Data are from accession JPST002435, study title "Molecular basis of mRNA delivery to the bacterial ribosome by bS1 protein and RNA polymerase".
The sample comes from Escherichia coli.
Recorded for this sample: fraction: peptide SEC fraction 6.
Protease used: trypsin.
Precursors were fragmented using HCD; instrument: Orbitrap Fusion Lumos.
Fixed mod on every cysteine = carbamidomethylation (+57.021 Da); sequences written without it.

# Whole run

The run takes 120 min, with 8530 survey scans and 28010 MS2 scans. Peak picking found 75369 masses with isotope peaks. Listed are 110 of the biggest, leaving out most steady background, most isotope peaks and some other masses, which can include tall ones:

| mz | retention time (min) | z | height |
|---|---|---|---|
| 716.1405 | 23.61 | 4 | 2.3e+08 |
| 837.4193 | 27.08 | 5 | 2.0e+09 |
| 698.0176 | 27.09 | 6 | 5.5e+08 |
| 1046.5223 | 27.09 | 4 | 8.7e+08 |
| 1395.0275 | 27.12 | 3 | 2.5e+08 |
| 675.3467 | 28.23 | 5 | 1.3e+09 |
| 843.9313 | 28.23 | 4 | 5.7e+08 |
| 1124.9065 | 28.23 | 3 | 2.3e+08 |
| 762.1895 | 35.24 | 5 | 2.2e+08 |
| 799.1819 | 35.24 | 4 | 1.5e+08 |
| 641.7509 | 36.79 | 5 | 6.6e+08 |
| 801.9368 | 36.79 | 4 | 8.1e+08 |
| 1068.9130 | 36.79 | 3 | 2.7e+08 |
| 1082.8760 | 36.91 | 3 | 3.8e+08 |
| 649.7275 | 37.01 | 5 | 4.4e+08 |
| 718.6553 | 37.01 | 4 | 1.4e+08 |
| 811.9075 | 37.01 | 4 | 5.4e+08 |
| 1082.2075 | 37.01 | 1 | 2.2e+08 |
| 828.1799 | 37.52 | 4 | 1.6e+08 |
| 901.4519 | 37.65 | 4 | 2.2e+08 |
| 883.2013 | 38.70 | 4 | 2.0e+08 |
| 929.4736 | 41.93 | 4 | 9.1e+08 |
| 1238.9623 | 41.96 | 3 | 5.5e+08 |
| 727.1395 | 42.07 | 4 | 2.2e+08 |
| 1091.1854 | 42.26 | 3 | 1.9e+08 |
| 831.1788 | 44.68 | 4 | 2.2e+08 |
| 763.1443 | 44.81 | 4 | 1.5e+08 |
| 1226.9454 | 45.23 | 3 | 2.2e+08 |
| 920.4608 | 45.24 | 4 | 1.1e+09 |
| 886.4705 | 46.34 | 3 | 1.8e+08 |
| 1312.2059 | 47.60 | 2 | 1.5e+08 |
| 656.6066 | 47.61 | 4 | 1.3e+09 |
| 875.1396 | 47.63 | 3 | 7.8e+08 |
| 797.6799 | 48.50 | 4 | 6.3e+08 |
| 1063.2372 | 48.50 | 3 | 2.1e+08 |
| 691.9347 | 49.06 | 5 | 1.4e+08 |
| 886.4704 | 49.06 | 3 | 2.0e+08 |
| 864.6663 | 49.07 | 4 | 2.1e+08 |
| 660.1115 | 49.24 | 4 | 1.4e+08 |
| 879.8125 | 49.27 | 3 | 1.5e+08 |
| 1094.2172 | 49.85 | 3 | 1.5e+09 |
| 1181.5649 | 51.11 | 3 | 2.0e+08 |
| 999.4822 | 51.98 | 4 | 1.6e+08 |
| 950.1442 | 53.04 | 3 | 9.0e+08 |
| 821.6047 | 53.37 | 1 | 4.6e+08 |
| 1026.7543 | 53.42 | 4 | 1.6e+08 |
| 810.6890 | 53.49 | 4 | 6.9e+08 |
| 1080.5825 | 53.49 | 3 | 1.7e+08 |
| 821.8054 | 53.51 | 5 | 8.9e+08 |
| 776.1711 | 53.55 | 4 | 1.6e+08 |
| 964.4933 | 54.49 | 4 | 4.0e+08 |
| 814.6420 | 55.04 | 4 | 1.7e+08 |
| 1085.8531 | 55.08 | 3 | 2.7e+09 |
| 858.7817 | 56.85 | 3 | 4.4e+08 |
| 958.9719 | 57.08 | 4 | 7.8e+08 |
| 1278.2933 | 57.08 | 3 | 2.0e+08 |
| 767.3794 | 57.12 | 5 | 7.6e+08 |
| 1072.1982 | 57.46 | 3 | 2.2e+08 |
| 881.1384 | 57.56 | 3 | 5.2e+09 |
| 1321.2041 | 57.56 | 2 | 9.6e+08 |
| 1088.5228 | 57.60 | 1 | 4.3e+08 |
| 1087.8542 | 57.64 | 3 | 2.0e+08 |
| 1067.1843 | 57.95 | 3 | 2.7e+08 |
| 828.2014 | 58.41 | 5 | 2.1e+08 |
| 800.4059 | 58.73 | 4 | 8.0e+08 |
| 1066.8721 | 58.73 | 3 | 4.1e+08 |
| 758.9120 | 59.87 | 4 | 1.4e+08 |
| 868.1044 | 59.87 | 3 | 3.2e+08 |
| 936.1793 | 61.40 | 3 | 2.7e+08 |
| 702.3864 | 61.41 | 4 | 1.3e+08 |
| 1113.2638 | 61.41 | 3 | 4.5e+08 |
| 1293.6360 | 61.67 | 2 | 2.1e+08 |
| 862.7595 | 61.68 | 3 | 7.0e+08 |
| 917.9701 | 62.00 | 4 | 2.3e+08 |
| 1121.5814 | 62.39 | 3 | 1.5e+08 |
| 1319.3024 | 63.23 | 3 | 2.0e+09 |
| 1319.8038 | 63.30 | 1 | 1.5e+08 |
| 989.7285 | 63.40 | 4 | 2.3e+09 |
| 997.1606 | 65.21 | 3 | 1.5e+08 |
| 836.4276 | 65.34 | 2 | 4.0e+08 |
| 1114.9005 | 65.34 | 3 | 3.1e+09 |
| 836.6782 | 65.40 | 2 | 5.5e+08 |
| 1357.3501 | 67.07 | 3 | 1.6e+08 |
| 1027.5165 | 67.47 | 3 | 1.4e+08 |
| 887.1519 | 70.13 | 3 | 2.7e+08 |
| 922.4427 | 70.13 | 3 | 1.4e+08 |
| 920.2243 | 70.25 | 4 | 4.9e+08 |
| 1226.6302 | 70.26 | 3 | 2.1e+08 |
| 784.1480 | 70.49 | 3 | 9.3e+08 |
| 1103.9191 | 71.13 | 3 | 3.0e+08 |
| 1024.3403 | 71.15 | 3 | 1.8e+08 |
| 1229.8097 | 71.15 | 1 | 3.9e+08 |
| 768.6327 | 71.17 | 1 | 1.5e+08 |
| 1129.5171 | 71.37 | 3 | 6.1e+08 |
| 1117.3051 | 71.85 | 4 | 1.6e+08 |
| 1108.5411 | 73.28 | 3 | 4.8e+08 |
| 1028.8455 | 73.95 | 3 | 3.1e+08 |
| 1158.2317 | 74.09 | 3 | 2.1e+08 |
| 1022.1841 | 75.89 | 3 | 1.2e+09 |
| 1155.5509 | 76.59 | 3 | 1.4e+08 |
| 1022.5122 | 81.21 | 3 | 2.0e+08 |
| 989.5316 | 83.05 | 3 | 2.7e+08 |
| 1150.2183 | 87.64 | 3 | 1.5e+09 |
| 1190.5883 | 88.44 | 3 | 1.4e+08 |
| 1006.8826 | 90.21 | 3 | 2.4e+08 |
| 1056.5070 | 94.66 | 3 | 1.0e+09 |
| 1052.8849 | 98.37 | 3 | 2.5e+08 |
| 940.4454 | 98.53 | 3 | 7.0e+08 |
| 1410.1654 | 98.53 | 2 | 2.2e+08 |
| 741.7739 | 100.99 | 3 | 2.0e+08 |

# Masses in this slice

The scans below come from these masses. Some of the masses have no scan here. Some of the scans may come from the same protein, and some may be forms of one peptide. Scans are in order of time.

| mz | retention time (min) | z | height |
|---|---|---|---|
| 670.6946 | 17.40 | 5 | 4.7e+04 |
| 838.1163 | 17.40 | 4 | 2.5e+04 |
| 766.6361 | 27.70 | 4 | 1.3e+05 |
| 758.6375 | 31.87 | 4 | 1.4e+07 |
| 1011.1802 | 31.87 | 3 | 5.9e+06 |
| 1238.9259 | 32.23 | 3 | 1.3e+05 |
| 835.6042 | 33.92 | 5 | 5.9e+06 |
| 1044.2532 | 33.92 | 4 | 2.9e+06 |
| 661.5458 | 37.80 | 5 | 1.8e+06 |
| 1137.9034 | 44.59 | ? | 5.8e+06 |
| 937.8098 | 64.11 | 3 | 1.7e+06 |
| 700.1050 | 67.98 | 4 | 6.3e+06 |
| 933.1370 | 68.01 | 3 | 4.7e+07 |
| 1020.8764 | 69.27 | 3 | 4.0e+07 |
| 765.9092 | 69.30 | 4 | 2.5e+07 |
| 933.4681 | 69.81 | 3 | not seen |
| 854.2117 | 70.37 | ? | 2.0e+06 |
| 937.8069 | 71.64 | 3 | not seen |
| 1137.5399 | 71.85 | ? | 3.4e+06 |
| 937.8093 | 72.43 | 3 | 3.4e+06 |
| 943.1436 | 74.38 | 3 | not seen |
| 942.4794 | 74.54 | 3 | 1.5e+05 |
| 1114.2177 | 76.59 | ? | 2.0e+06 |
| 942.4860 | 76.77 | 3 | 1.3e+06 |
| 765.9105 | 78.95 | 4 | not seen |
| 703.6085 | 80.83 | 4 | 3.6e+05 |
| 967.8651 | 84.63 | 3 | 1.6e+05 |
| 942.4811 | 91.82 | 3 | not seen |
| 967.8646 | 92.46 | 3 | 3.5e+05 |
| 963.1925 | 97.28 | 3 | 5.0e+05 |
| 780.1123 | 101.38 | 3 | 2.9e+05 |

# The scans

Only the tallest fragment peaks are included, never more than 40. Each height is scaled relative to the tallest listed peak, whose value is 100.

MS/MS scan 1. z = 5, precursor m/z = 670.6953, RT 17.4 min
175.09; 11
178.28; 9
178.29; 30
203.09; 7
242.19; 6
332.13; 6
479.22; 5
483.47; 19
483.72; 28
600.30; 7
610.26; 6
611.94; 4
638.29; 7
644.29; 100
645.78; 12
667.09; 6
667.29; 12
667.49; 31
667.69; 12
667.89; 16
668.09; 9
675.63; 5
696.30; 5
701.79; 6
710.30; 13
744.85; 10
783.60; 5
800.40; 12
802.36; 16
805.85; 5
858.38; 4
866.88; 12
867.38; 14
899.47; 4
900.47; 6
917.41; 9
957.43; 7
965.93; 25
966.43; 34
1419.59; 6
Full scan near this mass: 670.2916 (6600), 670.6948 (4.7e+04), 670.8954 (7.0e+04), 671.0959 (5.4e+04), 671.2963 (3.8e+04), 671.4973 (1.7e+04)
Hits:
1. MAEENKWTDNAEPTEDSSDYHVTTSQHAR (90%)
Source protein: Translation initiation factor IF-2 (infB, P0A706)
Annotated peaks: {"a2": 175.09, "b2": 203.09, "b3": 332.13, "y10++": 600.30, "b10++": 610.26, "y16+++": 611.94, "y17+++": 644.29, "b11++": 645.78, "precursor-H2O^5": 667.09, "precursor-NH3^5": 667.29, "precursor-NH3^5 13C": 667.49, "precursor-NH3^5 13C2": 667.69, "precursor-NH3^5 13C3": 667.89, "b12-NH3++": 701.79, "b12++": 710.30, "y13++": 744.85, "y7": 800.40, "y14++": 802.36, "y15++": 866.88, "y15++ 13C": 867.38, "y8": 899.47, "y16++": 917.41, "y17-NH3++": 957.43, "y17++": 965.93, "y17++ 13C": 966.43, "b12": 1419.59}

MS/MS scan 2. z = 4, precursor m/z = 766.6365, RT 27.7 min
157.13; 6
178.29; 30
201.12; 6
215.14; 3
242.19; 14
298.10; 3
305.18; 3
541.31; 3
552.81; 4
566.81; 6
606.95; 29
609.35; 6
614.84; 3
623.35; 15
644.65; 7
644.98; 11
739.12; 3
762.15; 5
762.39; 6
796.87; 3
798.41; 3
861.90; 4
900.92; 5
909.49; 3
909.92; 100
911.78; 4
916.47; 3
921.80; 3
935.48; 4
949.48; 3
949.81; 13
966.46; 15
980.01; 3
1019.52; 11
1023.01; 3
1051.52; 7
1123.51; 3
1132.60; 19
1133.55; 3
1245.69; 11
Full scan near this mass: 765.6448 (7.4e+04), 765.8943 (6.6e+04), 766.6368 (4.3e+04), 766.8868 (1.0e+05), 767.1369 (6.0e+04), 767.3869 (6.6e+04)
Hits:
1. VKNELSQYGILPEEW(+31.99)GGESQFVHVSAK (35%)
Source protein: Translation initiation factor IF-2 (infB, P0A706), if the peptide is right
Annotated peaks: {"y2-NH3": 201.12, "y3": 305.18, "y5": 541.31, "b10++": 566.81, "y16+++": 606.95, "b11-NH3++": 614.84, "b11++": 623.35, "y17+++": 644.65, "y17+++ 13C": 644.98, "y14++": 796.87, "y16-H2O++": 900.92, "y16++": 909.92, "y17++": 966.46, "b9": 1019.52, "y18++": 1023.01, "y19++": 1051.52, "b10": 1132.60, "b11": 1245.69}

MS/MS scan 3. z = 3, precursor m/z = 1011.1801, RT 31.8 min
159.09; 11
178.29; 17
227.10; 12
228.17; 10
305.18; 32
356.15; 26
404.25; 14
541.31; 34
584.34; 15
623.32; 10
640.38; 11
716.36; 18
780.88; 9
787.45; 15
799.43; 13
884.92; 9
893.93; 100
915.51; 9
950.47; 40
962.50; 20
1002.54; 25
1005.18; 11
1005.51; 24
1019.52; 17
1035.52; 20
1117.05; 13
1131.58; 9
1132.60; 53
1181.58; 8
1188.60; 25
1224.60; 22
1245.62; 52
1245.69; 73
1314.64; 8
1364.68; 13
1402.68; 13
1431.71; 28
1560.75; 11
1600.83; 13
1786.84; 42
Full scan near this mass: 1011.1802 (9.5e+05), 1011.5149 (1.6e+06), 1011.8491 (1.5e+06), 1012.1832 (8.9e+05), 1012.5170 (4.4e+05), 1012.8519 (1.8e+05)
Hits:
1. VKNELSQYGILPEEWGGESQFVHVSAK (99%)
Source protein: Translation initiation factor IF-2 (infB, P0A706)
Annotated peaks: {"imm. W": 159.09, "internal-PE": 227.10, "b2": 228.17, "y3": 305.18, "internal-PEE": 356.15, "y4": 404.25, "y5": 541.31, "b5": 584.34, "y12++": 623.32, "y6": 640.38, "y13++": 716.36, "y14++": 780.88, "y7": 787.45, "b7": 799.43, "y16-H2O++": 884.92, "y16++": 893.93, "y8": 915.51, "y17++": 950.47, "b8": 962.50, "y9": 1002.54, "precursor-H2O+++": 1005.18, "precursor-NH3+++": 1005.51, "b9": 1019.52, "y19++": 1035.52, "y20++": 1117.05, "y10": 1131.58, "b10": 1132.60, "y11": 1188.60, "y22++": 1224.60, "y12": 1245.62, "b11": 1245.69, "b23++": 1314.64, "y25++": 1402.68, "y13": 1431.71, "y14": 1560.75, "b14": 1600.83, "y16": 1786.84}

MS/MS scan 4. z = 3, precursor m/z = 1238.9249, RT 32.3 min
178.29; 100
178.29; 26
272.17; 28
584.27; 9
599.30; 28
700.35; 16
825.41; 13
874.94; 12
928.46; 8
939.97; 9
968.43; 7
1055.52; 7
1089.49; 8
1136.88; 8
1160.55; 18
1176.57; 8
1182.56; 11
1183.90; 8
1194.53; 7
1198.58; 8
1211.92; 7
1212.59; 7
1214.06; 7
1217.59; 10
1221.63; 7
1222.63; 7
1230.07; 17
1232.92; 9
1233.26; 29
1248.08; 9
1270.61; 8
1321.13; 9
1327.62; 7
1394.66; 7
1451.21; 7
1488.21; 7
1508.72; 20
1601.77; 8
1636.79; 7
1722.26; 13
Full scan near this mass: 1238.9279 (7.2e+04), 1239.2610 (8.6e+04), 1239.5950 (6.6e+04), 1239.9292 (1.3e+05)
Hits:
1. VASGEAGGITQHIGAYHVETENGM(+15.99)ITFLDTPGHAAF (60%)
Source protein: Translation initiation factor IF-2 (infB, P0A706), if the peptide is right
Annotated peaks: {"y6": 599.30, "y7": 700.35, "b17++": 825.41, "b18++": 874.94, "y9": 928.46, "y11": 1176.57, "precursor-CH4SO+++": 1217.59, "b13": 1221.63, "b13 13C": 1222.63, "precursor-H2O+++": 1232.92, "precursor-NH3+++": 1233.26}

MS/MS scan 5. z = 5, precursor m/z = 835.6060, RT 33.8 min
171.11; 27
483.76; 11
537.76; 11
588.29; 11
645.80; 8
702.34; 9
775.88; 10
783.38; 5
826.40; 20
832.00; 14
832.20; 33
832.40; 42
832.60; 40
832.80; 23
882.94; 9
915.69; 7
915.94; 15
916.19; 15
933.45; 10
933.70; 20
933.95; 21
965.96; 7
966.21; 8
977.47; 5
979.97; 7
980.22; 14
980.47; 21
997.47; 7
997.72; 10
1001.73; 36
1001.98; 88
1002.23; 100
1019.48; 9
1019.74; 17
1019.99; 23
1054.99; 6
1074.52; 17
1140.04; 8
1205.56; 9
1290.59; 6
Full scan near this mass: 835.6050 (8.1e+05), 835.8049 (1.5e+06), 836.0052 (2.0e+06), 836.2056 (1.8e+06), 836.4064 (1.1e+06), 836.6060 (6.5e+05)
Hits:
1. VASGEAGGITQHIGAYHVETENGMITFLDTPGHAAFTSMR (90%)
Source protein: Translation initiation factor IF-2 (infB, P0A706)
Annotated peaks: {"b2": 171.11, "y10++": 537.76, "y11++": 588.29, "y12++": 645.80, "y13++": 702.34, "y14++": 775.88, "y7": 783.38, "y15++": 826.40, "precursor-H2O^5": 832.00, "precursor-NH3^5": 832.20, "precursor-NH3^5 13C": 832.40, "precursor-NH3^5 13C2": 832.60, "precursor-NH3^5 13C3": 832.80, "y16++": 882.94, "y9": 977.47, "y10": 1074.52, "b23++": 1140.04, "b24++": 1205.56, "y12": 1290.59}

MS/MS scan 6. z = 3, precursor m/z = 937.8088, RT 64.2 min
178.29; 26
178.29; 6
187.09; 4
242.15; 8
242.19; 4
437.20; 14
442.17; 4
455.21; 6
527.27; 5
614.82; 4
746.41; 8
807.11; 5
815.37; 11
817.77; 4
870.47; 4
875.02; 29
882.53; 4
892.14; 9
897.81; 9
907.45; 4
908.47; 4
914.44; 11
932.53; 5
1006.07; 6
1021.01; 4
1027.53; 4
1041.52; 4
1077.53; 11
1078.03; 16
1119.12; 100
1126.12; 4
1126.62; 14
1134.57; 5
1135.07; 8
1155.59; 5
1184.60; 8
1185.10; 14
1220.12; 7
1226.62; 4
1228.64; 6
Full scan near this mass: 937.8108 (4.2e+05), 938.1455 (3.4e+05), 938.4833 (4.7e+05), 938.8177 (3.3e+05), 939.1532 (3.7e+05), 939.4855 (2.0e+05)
Hits:
1. LGAMATINQVIDQETAQLVAEE(+14.02)MGHK (20%)
2. LGAMATINQVIDQETAQLVAE(+14.02)EMGHK (20%)
The doubt is over which residue is modified.
Source protein: Translation initiation factor IF-2 (infB, P0A706), if the peptide is right
Annotated peaks for the leading candidate: {"b3": 242.15, "b6-H2O": 527.27, "y7": 815.37, "y8": 914.44, "y9": 1027.53, "y19++": 1077.53, "y19++ 13C": 1078.03, "y10": 1155.59, "y21++": 1184.60, "y21++ 13C": 1185.10, "y22++": 1220.12, "y11": 1226.62}

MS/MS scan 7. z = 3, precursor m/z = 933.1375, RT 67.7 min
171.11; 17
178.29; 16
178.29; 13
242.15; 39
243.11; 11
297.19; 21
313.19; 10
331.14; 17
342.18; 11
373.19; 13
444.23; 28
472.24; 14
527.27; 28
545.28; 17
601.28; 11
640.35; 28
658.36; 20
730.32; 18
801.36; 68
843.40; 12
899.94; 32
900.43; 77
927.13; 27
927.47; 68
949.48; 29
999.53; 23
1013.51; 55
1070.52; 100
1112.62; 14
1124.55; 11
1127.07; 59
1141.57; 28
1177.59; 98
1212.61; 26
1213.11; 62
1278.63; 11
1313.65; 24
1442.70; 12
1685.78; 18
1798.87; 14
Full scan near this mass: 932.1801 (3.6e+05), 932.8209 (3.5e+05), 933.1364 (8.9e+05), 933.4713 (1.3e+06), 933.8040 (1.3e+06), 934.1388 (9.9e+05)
Hits:
1. LGAMATINQVIDQETAQLVAEEMGHK (99%)
Source protein: Translation initiation factor IF-2 (infB, P0A706)
Annotated peaks: {"b2": 171.11, "b3": 242.15, "internal-NQ": 243.11, "internal-AQL": 313.19, "internal-GAMA": 331.14, "internal-NQV": 342.18, "b4": 373.19, "b5": 444.23, "y4": 472.24, "b6-H2O": 527.27, "b6": 545.28, "y5": 601.28, "b7-H2O": 640.35, "b7": 658.36, "y6": 730.32, "y7": 801.36, "y15++": 843.40, "y16++": 899.94, "y8": 900.43, "precursor-H2O+++": 927.13, "precursor-NH3+++": 927.47, "y17++": 949.48, "b10": 999.53, "y9": 1013.51, "y19++": 1070.52, "b11": 1112.62, "y10-NH3": 1124.55, "y20++": 1127.07, "y10": 1141.57, "y21++": 1177.59, "y11": 1212.61, "y22++": 1213.11, "y23++": 1278.63, "y12": 1313.65, "y13": 1442.70, "y15": 1685.78, "y16": 1798.87}

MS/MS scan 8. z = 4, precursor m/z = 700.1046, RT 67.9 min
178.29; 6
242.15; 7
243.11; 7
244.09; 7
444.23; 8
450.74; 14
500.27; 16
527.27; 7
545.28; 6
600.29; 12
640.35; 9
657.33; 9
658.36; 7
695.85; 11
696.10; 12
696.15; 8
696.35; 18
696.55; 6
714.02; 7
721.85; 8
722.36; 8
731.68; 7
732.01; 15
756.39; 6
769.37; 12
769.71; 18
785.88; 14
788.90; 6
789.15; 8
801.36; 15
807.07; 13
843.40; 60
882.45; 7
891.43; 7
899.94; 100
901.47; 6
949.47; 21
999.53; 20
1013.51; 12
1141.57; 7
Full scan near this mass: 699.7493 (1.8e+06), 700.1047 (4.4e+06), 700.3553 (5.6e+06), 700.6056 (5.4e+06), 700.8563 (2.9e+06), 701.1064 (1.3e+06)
The same neutral mass as scan 7, at another charge and at about the same time. Recurring here: that scan's b7, b10, y7, y9, y10, y15++, y16++ and y17++.
Hits:
1. LGAMATINQVIDQETAQLVAEEMGHK (99%)
Source protein: Translation initiation factor IF-2 (infB, P0A706)
Annotated peaks: {"b3": 242.15, "internal-NQ": 243.11, "internal-DQ": 244.09, "b5": 444.23, "b6-H2O": 527.27, "b6": 545.28, "y16+++": 600.29, "b7-H2O": 640.35, "y12++": 657.33, "b7": 658.36, "precursor-NH3++++": 695.85, "precursor-NH3++++ 13C": 696.10, "precursor-NH3++++ 13C2": 696.35, "y19+++": 714.02, "y13++": 721.85, "y13++ 13C": 722.36, "y14++": 785.88, "y7": 801.36, "y15++": 843.40, "b9-H2O": 882.45, "y16-NH3++": 891.43, "y16++": 899.94, "y17++": 949.47, "b10": 999.53, "y9": 1013.51, "y10": 1141.57}

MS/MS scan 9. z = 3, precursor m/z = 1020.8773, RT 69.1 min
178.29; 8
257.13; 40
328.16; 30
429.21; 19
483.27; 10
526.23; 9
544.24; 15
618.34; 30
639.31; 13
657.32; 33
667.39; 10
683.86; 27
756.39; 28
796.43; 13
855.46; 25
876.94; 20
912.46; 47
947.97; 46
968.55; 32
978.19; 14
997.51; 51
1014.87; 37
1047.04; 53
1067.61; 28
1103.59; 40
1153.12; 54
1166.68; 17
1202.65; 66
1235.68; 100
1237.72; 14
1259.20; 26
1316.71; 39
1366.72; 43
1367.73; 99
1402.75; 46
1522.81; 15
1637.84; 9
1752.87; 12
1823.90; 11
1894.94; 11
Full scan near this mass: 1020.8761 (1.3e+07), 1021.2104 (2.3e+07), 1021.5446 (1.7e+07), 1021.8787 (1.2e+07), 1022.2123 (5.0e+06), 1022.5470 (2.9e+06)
Hits:
1. GAQATDIVVLVVAADDGVMPQTIEAIQHAK (99%)
Source protein: Translation initiation factor IF-2 (infB, P0A706)
Annotated peaks: {"b3": 257.13, "b4": 328.16, "b5": 429.21, "y4": 483.27, "b6-H2O": 526.23, "b6": 544.24, "y11++": 618.34, "b7-H2O": 639.31, "b7": 657.32, "y6": 667.39, "y12++": 683.86, "b8": 756.39, "y7": 796.43, "b9": 855.46, "y16++": 876.94, "y17++": 912.46, "y18++": 947.97, "b10": 968.55, "y28+++": 978.19, "y19++": 997.51, "precursor-H2O+++": 1014.87, "y20++": 1047.04, "b11": 1067.61, "y21++": 1103.59, "y22++": 1153.12, "b12": 1166.68, "y23++": 1202.65, "y11": 1235.68, "b13": 1237.72, "y24++": 1259.20, "y25++": 1316.71, "y12": 1366.72, "y27++": 1402.75, "y14": 1522.81, "y15": 1637.84, "y16": 1752.87, "y17": 1823.90, "y18": 1894.94}

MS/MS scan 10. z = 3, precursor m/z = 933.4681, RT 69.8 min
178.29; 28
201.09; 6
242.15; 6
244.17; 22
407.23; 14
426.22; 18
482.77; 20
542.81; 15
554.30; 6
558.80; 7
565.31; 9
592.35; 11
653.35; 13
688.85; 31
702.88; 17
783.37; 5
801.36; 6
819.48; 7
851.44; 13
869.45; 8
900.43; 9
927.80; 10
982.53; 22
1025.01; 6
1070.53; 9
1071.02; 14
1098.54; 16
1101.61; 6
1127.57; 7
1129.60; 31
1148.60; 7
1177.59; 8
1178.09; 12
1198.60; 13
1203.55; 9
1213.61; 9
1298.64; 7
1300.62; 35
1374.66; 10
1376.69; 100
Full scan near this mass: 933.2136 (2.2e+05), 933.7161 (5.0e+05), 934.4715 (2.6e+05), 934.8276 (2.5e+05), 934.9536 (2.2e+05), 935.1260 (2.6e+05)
Hits:
1. LGAMATIN(+0.98)QVIDQETAQLVAEEMGHK (45%)
2. LGAMATINQVIDQ(+0.98)ETAQLVAEEMGHK (15%)
3. LGAMATINQ(+0.98)VIDQETAQLVAEEMGHK (15%)
4. LGAMATINQVIDQETAQ(+0.98)LVAEEMGHK (10%)
The doubt is over which residue is modified.
Source protein: Translation initiation factor IF-2 (infB, P0A706)
Annotated peaks for the leading candidate: {"b3": 242.15, "b5-H2O": 426.22, "y7": 801.36, "y8": 900.43, "precursor-NH3+++": 927.80, "y19++": 1071.02, "y20++": 1127.57, "y21++": 1178.09, "y22++": 1213.61}

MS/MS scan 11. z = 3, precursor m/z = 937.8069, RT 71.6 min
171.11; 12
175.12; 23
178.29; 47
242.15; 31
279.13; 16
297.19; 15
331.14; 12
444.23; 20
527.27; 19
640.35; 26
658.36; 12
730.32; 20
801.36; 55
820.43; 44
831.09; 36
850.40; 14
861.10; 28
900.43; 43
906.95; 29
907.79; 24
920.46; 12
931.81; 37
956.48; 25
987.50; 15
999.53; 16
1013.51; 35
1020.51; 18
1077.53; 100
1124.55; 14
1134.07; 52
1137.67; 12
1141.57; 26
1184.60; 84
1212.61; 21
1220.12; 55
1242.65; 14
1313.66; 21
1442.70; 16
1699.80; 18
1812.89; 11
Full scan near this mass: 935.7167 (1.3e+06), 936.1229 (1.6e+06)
Hits: no reliable match

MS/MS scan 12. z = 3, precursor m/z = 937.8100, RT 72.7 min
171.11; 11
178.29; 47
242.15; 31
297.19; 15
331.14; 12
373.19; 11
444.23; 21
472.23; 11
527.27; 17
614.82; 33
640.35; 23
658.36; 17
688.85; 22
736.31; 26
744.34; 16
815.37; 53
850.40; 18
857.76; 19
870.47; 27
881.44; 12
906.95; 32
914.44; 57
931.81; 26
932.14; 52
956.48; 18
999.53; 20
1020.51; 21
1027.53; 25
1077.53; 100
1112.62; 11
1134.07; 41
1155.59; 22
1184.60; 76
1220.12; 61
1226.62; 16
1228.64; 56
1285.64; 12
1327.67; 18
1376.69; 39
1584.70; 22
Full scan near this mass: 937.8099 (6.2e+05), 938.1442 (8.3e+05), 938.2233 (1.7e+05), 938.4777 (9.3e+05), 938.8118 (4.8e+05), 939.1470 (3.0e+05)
Hits:
1. LGAMATINQVIDQETAQLVAE(+14.02)EMGHK (45%)
2. LGAMATINQVIDQETAQLVAEE(+14.02)MGHK (45%)
The doubt is over which residue is modified.
Source protein: Translation initiation factor IF-2 (infB, P0A706)
Annotated peaks for the leading candidate: {"b2": 171.11, "b3": 242.15, "internal-GAMA": 331.14, "b4": 373.19, "b5": 444.23, "y4": 472.23, "b6-H2O": 527.27, "b7-H2O": 640.35, "b7": 658.36, "y6": 744.34, "y7": 815.37, "y15++": 850.40, "y16++": 906.95, "y8": 914.44, "precursor-H2O+++": 931.81, "precursor-NH3+++": 932.14, "y17++": 956.48, "b10": 999.53, "y18++": 1020.51, "y9": 1027.53, "y19++": 1077.53, "b11": 1112.62, "y20++": 1134.07, "y10": 1155.59, "y21++": 1184.60, "y22++": 1220.12, "y11": 1226.62, "y23++": 1285.64, "y12": 1327.67}

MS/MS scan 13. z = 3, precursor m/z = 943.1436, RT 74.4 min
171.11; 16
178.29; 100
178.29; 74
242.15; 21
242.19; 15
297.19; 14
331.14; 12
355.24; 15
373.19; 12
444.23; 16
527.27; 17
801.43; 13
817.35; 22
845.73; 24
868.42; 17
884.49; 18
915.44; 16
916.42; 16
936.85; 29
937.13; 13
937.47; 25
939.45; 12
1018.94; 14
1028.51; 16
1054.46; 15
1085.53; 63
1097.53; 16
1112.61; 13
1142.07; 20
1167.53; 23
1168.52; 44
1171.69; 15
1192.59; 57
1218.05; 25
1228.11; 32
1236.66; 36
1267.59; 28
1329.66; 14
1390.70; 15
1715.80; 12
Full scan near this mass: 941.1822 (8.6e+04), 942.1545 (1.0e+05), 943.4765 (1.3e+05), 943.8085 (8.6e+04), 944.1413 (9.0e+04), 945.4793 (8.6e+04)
Hits: not identified

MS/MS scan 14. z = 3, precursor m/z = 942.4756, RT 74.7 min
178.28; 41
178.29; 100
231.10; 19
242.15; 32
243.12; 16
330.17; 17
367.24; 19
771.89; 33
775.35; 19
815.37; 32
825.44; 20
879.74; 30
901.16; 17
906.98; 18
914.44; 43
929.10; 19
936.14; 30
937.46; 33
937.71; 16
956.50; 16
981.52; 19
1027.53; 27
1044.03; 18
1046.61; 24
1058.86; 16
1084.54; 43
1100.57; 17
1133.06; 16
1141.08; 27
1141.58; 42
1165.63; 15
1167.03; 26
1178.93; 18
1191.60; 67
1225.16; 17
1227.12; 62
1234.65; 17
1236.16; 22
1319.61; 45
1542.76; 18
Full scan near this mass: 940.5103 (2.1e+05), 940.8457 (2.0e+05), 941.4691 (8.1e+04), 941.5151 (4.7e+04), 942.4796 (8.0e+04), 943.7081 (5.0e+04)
Hits:
1. LGAMATINQVIDQE(+14.02)TAQLVAE(+14.02)EMGHK (15%)
2. LGAMATINQVIDQE(+14.02)TAQLVAEE(+14.02)MGHK (15%)
3. LGAMATINQVID(+14.02)QETAQLVAE(+14.02)EMGHK (5%)
4. LGAMATINQVID(+14.02)QETAQLVAEE(+14.02)MGHK (5%)
The doubt is over which residue is modified.
Source protein: Translation initiation factor IF-2 (infB, P0A706), if the peptide is right
Annotated peaks for the leading candidate: {"b3": 242.15, "y7": 815.37, "y8": 914.44, "b10-H2O": 981.52, "y9": 1027.53, "y19++": 1084.54, "y20++": 1141.08, "y20++ 13C": 1141.58, "y21++": 1191.60, "y22++": 1227.12}

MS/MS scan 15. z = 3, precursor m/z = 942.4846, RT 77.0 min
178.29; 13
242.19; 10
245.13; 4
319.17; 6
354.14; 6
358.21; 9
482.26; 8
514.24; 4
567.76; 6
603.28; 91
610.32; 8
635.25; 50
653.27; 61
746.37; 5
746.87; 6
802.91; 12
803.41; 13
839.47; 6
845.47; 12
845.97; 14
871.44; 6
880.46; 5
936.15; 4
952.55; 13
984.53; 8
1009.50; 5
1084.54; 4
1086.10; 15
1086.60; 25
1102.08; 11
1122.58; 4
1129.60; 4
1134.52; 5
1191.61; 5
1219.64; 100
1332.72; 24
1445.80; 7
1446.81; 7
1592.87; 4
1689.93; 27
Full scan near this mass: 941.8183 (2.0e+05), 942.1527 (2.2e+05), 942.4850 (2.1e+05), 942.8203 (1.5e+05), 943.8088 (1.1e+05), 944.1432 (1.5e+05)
Hits:
1. LGAMATINQVIDQETAQLVAE(+14.02)E(+14.02)MGHK (10%)
2. LGAMATINQVIDQE(+14.02)TAQLVAE(+14.02)EMGHK (10%)
3. LGAMATINQVIDQE(+14.02)TAQLVAEE(+14.02)MGHK (10%)
The doubt is over which residue is modified.
Source protein: Translation initiation factor IF-2 (infB, P0A706), if the peptide is right
Annotated peaks for the leading candidate: {"y19++": 1084.54, "y21++": 1191.61}

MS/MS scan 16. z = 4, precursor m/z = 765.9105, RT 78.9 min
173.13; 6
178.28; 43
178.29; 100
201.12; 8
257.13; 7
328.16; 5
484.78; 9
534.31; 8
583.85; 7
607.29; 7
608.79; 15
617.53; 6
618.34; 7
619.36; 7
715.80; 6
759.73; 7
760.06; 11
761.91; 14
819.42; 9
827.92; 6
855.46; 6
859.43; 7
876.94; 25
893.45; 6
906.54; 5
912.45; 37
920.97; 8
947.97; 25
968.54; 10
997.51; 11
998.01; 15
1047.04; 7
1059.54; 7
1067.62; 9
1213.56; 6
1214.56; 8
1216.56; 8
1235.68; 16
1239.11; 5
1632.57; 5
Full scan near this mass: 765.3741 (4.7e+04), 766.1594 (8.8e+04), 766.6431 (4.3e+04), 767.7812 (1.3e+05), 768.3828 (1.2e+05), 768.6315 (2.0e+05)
The same neutral mass as scan 9, at another charge, but 10 min later. Recurring here: that scan's b11, y11, y11++, y16++, y17++, y18++, y19++ and y20++.
Hits:
1. GAQATDIVVLVVAADDGVMPQTIEAIQHAK (90%)
Source protein: Translation initiation factor IF-2 (infB, P0A706)
Annotated peaks: {"y2-NH3": 201.12, "b3": 257.13, "b4": 328.16, "y11++": 618.34, "y14++": 761.91, "y15++": 819.42, "b9": 855.46, "y16++": 876.94, "y17++": 912.45, "y18++": 947.97, "b10": 968.54, "y19++": 997.51, "y19++ 13C": 998.01, "y20++": 1047.04, "b11": 1067.62, "y11": 1235.68}

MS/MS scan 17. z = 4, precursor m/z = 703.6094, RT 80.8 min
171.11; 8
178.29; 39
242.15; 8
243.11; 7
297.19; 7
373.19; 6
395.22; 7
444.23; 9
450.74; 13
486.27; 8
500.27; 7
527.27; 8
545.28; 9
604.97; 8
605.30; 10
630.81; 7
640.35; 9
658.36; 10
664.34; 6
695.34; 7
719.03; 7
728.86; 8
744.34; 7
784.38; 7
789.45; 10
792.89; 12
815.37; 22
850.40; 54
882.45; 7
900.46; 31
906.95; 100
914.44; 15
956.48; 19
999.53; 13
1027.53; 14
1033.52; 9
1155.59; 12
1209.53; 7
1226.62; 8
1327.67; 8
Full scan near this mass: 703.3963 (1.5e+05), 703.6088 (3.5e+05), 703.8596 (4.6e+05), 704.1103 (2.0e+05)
Hits:
1. LGAMATINQVIDQETAQLVAEE(+14.02)MGHK (40%)
2. LGAMATINQVIDQETAQLVAE(+14.02)EMGHK (40%)
The doubt is over which residue is modified.
Source protein: Translation initiation factor IF-2 (infB, P0A706)
Annotated peaks for the leading candidate: {"b2": 171.11, "b3": 242.15, "internal-NQ": 243.11, "b4": 373.19, "b5": 444.23, "b6-H2O": 527.27, "b6": 545.28, "y16+++": 604.97, "y11-NH3++": 605.30, "b7-H2O": 640.35, "b7": 658.36, "y12++": 664.34, "y13++": 728.86, "y6": 744.34, "y14-NH3++": 784.38, "y14++": 792.89, "y7": 815.37, "y15++": 850.40, "b9-H2O": 882.45, "b9": 900.46, "y16++": 906.95, "y8": 914.44, "y17++": 956.48, "b10": 999.53, "y9": 1027.53, "y10": 1155.59, "y11": 1226.62, "y12": 1327.67}

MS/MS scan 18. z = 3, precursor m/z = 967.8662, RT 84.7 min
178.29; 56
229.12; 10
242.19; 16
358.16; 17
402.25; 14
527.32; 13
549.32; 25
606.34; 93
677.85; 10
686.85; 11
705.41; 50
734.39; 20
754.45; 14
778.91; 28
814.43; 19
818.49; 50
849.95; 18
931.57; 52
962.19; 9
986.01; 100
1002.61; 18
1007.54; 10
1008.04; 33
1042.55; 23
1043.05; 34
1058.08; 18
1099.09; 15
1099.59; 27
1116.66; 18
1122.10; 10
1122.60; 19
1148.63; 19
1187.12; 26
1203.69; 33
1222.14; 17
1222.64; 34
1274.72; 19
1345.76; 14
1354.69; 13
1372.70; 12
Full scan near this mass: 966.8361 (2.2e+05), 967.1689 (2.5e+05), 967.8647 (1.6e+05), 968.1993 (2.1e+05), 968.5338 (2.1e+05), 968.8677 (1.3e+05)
Hits:
1. IIGSGVGGITETDATLAAASNAILVGFNVR(+14.02) (40%)
Source protein: Translation initiation factor IF-2 (infB, P0A706), if the peptide is right
Annotated peaks: {"y3": 402.25, "b6": 527.32, "y4": 549.32, "y5": 606.34, "y6": 705.41, "b9": 754.45, "y7": 818.49, "y8": 931.57, "precursor-NH3+++": 962.19, "y9": 1002.61, "y10": 1116.66, "y22-NH3++": 1122.60, "y11": 1203.69, "y12": 1274.72, "y13": 1345.76, "b15-H2O": 1354.69, "b15": 1372.70}

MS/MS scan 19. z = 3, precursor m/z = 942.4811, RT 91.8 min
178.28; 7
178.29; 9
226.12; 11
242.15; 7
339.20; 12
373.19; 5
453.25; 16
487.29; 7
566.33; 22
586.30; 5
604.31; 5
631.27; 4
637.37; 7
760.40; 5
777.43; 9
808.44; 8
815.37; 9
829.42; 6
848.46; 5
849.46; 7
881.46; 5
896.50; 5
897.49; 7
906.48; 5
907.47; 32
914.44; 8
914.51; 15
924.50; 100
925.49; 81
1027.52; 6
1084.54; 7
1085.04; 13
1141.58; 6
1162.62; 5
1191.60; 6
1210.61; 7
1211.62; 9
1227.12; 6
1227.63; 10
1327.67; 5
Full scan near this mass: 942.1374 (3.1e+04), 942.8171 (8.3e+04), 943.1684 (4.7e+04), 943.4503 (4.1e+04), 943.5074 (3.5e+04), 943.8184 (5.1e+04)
Hits:
1. LGAMATINQVIDQE(+14.02)TAQLVAEE(+14.02)MGHK (15%)
2. LGAMATINQVIDQE(+14.02)TAQLVAE(+14.02)EMGHK (15%)
The doubt is over which residue is modified.
Source protein: Translation initiation factor IF-2 (infB, P0A706), if the peptide is right
Annotated peaks for the leading candidate: {"b3": 242.15, "b4": 373.19, "y7": 815.37, "y8": 914.44, "y9": 1027.52, "y19++": 1084.54, "y19++ 13C": 1085.04, "y21++": 1191.60, "b12-NH3": 1210.61, "b12-NH3 13C": 1211.62, "y22++": 1227.12, "y22++ 13C": 1227.63, "y12": 1327.67}

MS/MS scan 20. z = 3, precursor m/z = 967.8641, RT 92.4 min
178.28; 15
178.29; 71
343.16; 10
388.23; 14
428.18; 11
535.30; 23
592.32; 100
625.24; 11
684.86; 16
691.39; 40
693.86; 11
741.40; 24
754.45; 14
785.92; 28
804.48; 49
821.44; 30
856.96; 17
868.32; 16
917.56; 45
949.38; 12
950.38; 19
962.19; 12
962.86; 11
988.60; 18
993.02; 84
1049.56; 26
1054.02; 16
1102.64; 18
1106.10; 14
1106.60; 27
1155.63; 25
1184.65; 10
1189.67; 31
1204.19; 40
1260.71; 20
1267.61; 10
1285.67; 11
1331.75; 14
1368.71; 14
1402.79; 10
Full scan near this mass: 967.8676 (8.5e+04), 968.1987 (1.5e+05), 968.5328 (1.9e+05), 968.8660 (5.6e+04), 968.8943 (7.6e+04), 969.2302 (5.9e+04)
Hits: unknown

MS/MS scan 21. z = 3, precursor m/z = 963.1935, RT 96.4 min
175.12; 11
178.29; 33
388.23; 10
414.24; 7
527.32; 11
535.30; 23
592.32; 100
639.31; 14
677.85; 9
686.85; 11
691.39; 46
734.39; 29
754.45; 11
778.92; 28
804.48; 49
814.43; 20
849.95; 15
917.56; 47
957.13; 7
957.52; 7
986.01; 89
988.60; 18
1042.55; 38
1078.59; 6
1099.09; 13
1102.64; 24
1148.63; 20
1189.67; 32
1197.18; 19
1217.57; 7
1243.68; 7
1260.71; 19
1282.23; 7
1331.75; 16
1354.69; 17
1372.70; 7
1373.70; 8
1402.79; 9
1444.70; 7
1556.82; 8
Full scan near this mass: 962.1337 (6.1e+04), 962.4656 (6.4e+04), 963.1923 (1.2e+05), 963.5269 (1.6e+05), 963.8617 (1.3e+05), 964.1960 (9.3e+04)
Hits:
1. IIGSGVGGITETDATLAAASNAILVGFNVR (99%)
Source protein: Translation initiation factor IF-2 (infB, P0A706)
Annotated peaks: {"y1": 175.12, "y3": 388.23, "b6": 527.32, "y4": 535.30, "y5": 592.32, "y6": 691.39, "b9": 754.45, "y7": 804.48, "y8": 917.56, "precursor-NH3+++": 957.52, "y9": 988.60, "y10": 1102.64, "y11": 1189.67, "y12-NH3": 1243.68, "y12": 1260.71, "y13": 1331.75, "b15-H2O": 1354.69, "b15": 1372.70, "b15 13C": 1373.70, "y14": 1402.79, "b17": 1556.82}

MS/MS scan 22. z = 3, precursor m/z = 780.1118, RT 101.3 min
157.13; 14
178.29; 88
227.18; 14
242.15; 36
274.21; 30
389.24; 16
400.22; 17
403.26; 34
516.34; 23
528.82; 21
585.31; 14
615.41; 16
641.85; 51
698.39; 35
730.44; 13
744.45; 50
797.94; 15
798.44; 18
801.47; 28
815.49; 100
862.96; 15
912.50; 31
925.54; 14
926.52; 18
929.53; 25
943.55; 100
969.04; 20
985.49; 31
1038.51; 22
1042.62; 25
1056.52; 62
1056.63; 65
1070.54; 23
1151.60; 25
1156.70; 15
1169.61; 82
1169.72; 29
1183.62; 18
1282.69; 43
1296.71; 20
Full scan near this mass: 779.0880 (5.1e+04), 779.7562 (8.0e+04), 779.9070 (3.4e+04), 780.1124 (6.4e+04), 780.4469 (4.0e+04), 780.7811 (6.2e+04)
Hits:
1. AGTGIDELLDAILLQAEVLE(+14.02)LK (45%)
2. AGTGIDELLDAILLQAEVLELK(+14.02) (20%)
The doubt is over which residue is modified.
Source protein: Translation initiation factor IF-2 (infB, P0A706), if the peptide is right
Annotated peaks for the leading candidate: {"internal-LL": 227.18, "internal-LQ": 242.15, "b5": 400.22, "y3": 403.26, "y4": 516.34, "y9++": 528.82, "y5": 615.41, "y6": 744.45, "y7": 815.49, "y8-H2O": 925.54, "y8-NH3": 926.52, "y8": 943.55, "b10": 985.49, "b11-H2O": 1038.51, "b11": 1056.52, "y9": 1056.63, "b12-H2O": 1151.60, "b12": 1169.61, "y10": 1169.72, "b13": 1282.69}

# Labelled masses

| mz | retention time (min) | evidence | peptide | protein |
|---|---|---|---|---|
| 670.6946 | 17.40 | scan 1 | MAEENKWTDNAEPTEDSSDYHVTTSQHAR | infB |
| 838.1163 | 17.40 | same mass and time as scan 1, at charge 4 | MAEENKWTDNAEPTEDSSDYHVTTSQHAR | infB |
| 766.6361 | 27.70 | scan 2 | VKNELSQYGILPEEW(+31.99)GGESQFVHVSAK (only a guess) | infB, if the peptide is right |
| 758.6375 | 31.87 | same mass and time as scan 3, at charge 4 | VKNELSQYGILPEEWGGESQFVHVSAK | infB |
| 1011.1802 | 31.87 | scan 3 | VKNELSQYGILPEEWGGESQFVHVSAK | infB |
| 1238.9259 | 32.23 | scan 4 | VASGEAGGITQHIGAYHVETENGM(+15.99)ITFLDTPGHAAF (uncertain) | infB, if the peptide is right |
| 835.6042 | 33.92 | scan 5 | VASGEAGGITQHIGAYHVETENGMITFLDTPGHAAFTSMR | infB |
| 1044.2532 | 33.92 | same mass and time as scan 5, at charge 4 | VASGEAGGITQHIGAYHVETENGMITFLDTPGHAAFTSMR | infB |
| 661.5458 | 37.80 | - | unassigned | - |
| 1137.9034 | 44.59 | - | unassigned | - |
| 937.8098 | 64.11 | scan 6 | LGAMATINQVIDQETAQLVAEE(+14.02)MGHK (only a guess) | infB, if the peptide is right |
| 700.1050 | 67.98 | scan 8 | LGAMATINQVIDQETAQLVAEEMGHK | infB |
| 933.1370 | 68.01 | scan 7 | LGAMATINQVIDQETAQLVAEEMGHK | infB |
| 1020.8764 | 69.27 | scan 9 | GAQATDIVVLVVAADDGVMPQTIEAIQHAK | infB |
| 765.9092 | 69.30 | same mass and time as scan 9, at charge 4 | GAQATDIVVLVVAADDGVMPQTIEAIQHAK | infB |
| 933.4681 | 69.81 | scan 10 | LGAMATIN(+0.98)QVIDQETAQLVAEEMGHK (site uncertain) | infB |
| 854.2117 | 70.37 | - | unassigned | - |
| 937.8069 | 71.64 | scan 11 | unassigned | - |
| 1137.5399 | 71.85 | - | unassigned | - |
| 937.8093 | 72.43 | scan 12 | LGAMATINQVIDQETAQLVAE(+14.02)EMGHK (site uncertain) | infB |
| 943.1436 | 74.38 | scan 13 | unassigned | - |
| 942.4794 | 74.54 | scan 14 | LGAMATINQVIDQE(+14.02)TAQLVAE(+14.02)EMGHK (only a guess) | infB, if the peptide is right |
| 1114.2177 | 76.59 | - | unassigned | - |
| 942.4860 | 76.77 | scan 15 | LGAMATINQVIDQETAQLVAE(+14.02)E(+14.02)MGHK (only a guess) | infB, if the peptide is right |
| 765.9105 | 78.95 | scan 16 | GAQATDIVVLVVAADDGVMPQTIEAIQHAK | infB |
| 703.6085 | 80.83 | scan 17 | LGAMATINQVIDQETAQLVAEE(+14.02)MGHK (site uncertain) | infB |
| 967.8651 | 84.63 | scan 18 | IIGSGVGGITETDATLAAASNAILVGFNVR(+14.02) (only a guess) | infB, if the peptide is right |
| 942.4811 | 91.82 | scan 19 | LGAMATINQVIDQE(+14.02)TAQLVAEE(+14.02)MGHK (only a guess) | infB, if the peptide is right |
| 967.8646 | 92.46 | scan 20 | unassigned | - |
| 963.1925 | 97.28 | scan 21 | IIGSGVGGITETDATLAAASNAILVGFNVR | infB |
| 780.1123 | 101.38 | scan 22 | AGTGIDELLDAILLQAEVLE(+14.02)LK (only a guess) | infB, if the peptide is right |

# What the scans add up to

- Scans 1, 3, 5, 7, 8, 9, 10, 12, 16, 17 and 21: 6 peptides of Translation initiation factor IF-2 (infB, P0A706). These scans cover residues 209-237, 339-364, 416-455, 458-487, 510-536 and 720-749 of its 890 residues. Scans 2, 4, 6, 14, 15, 18, 19 and 22 may belong here too.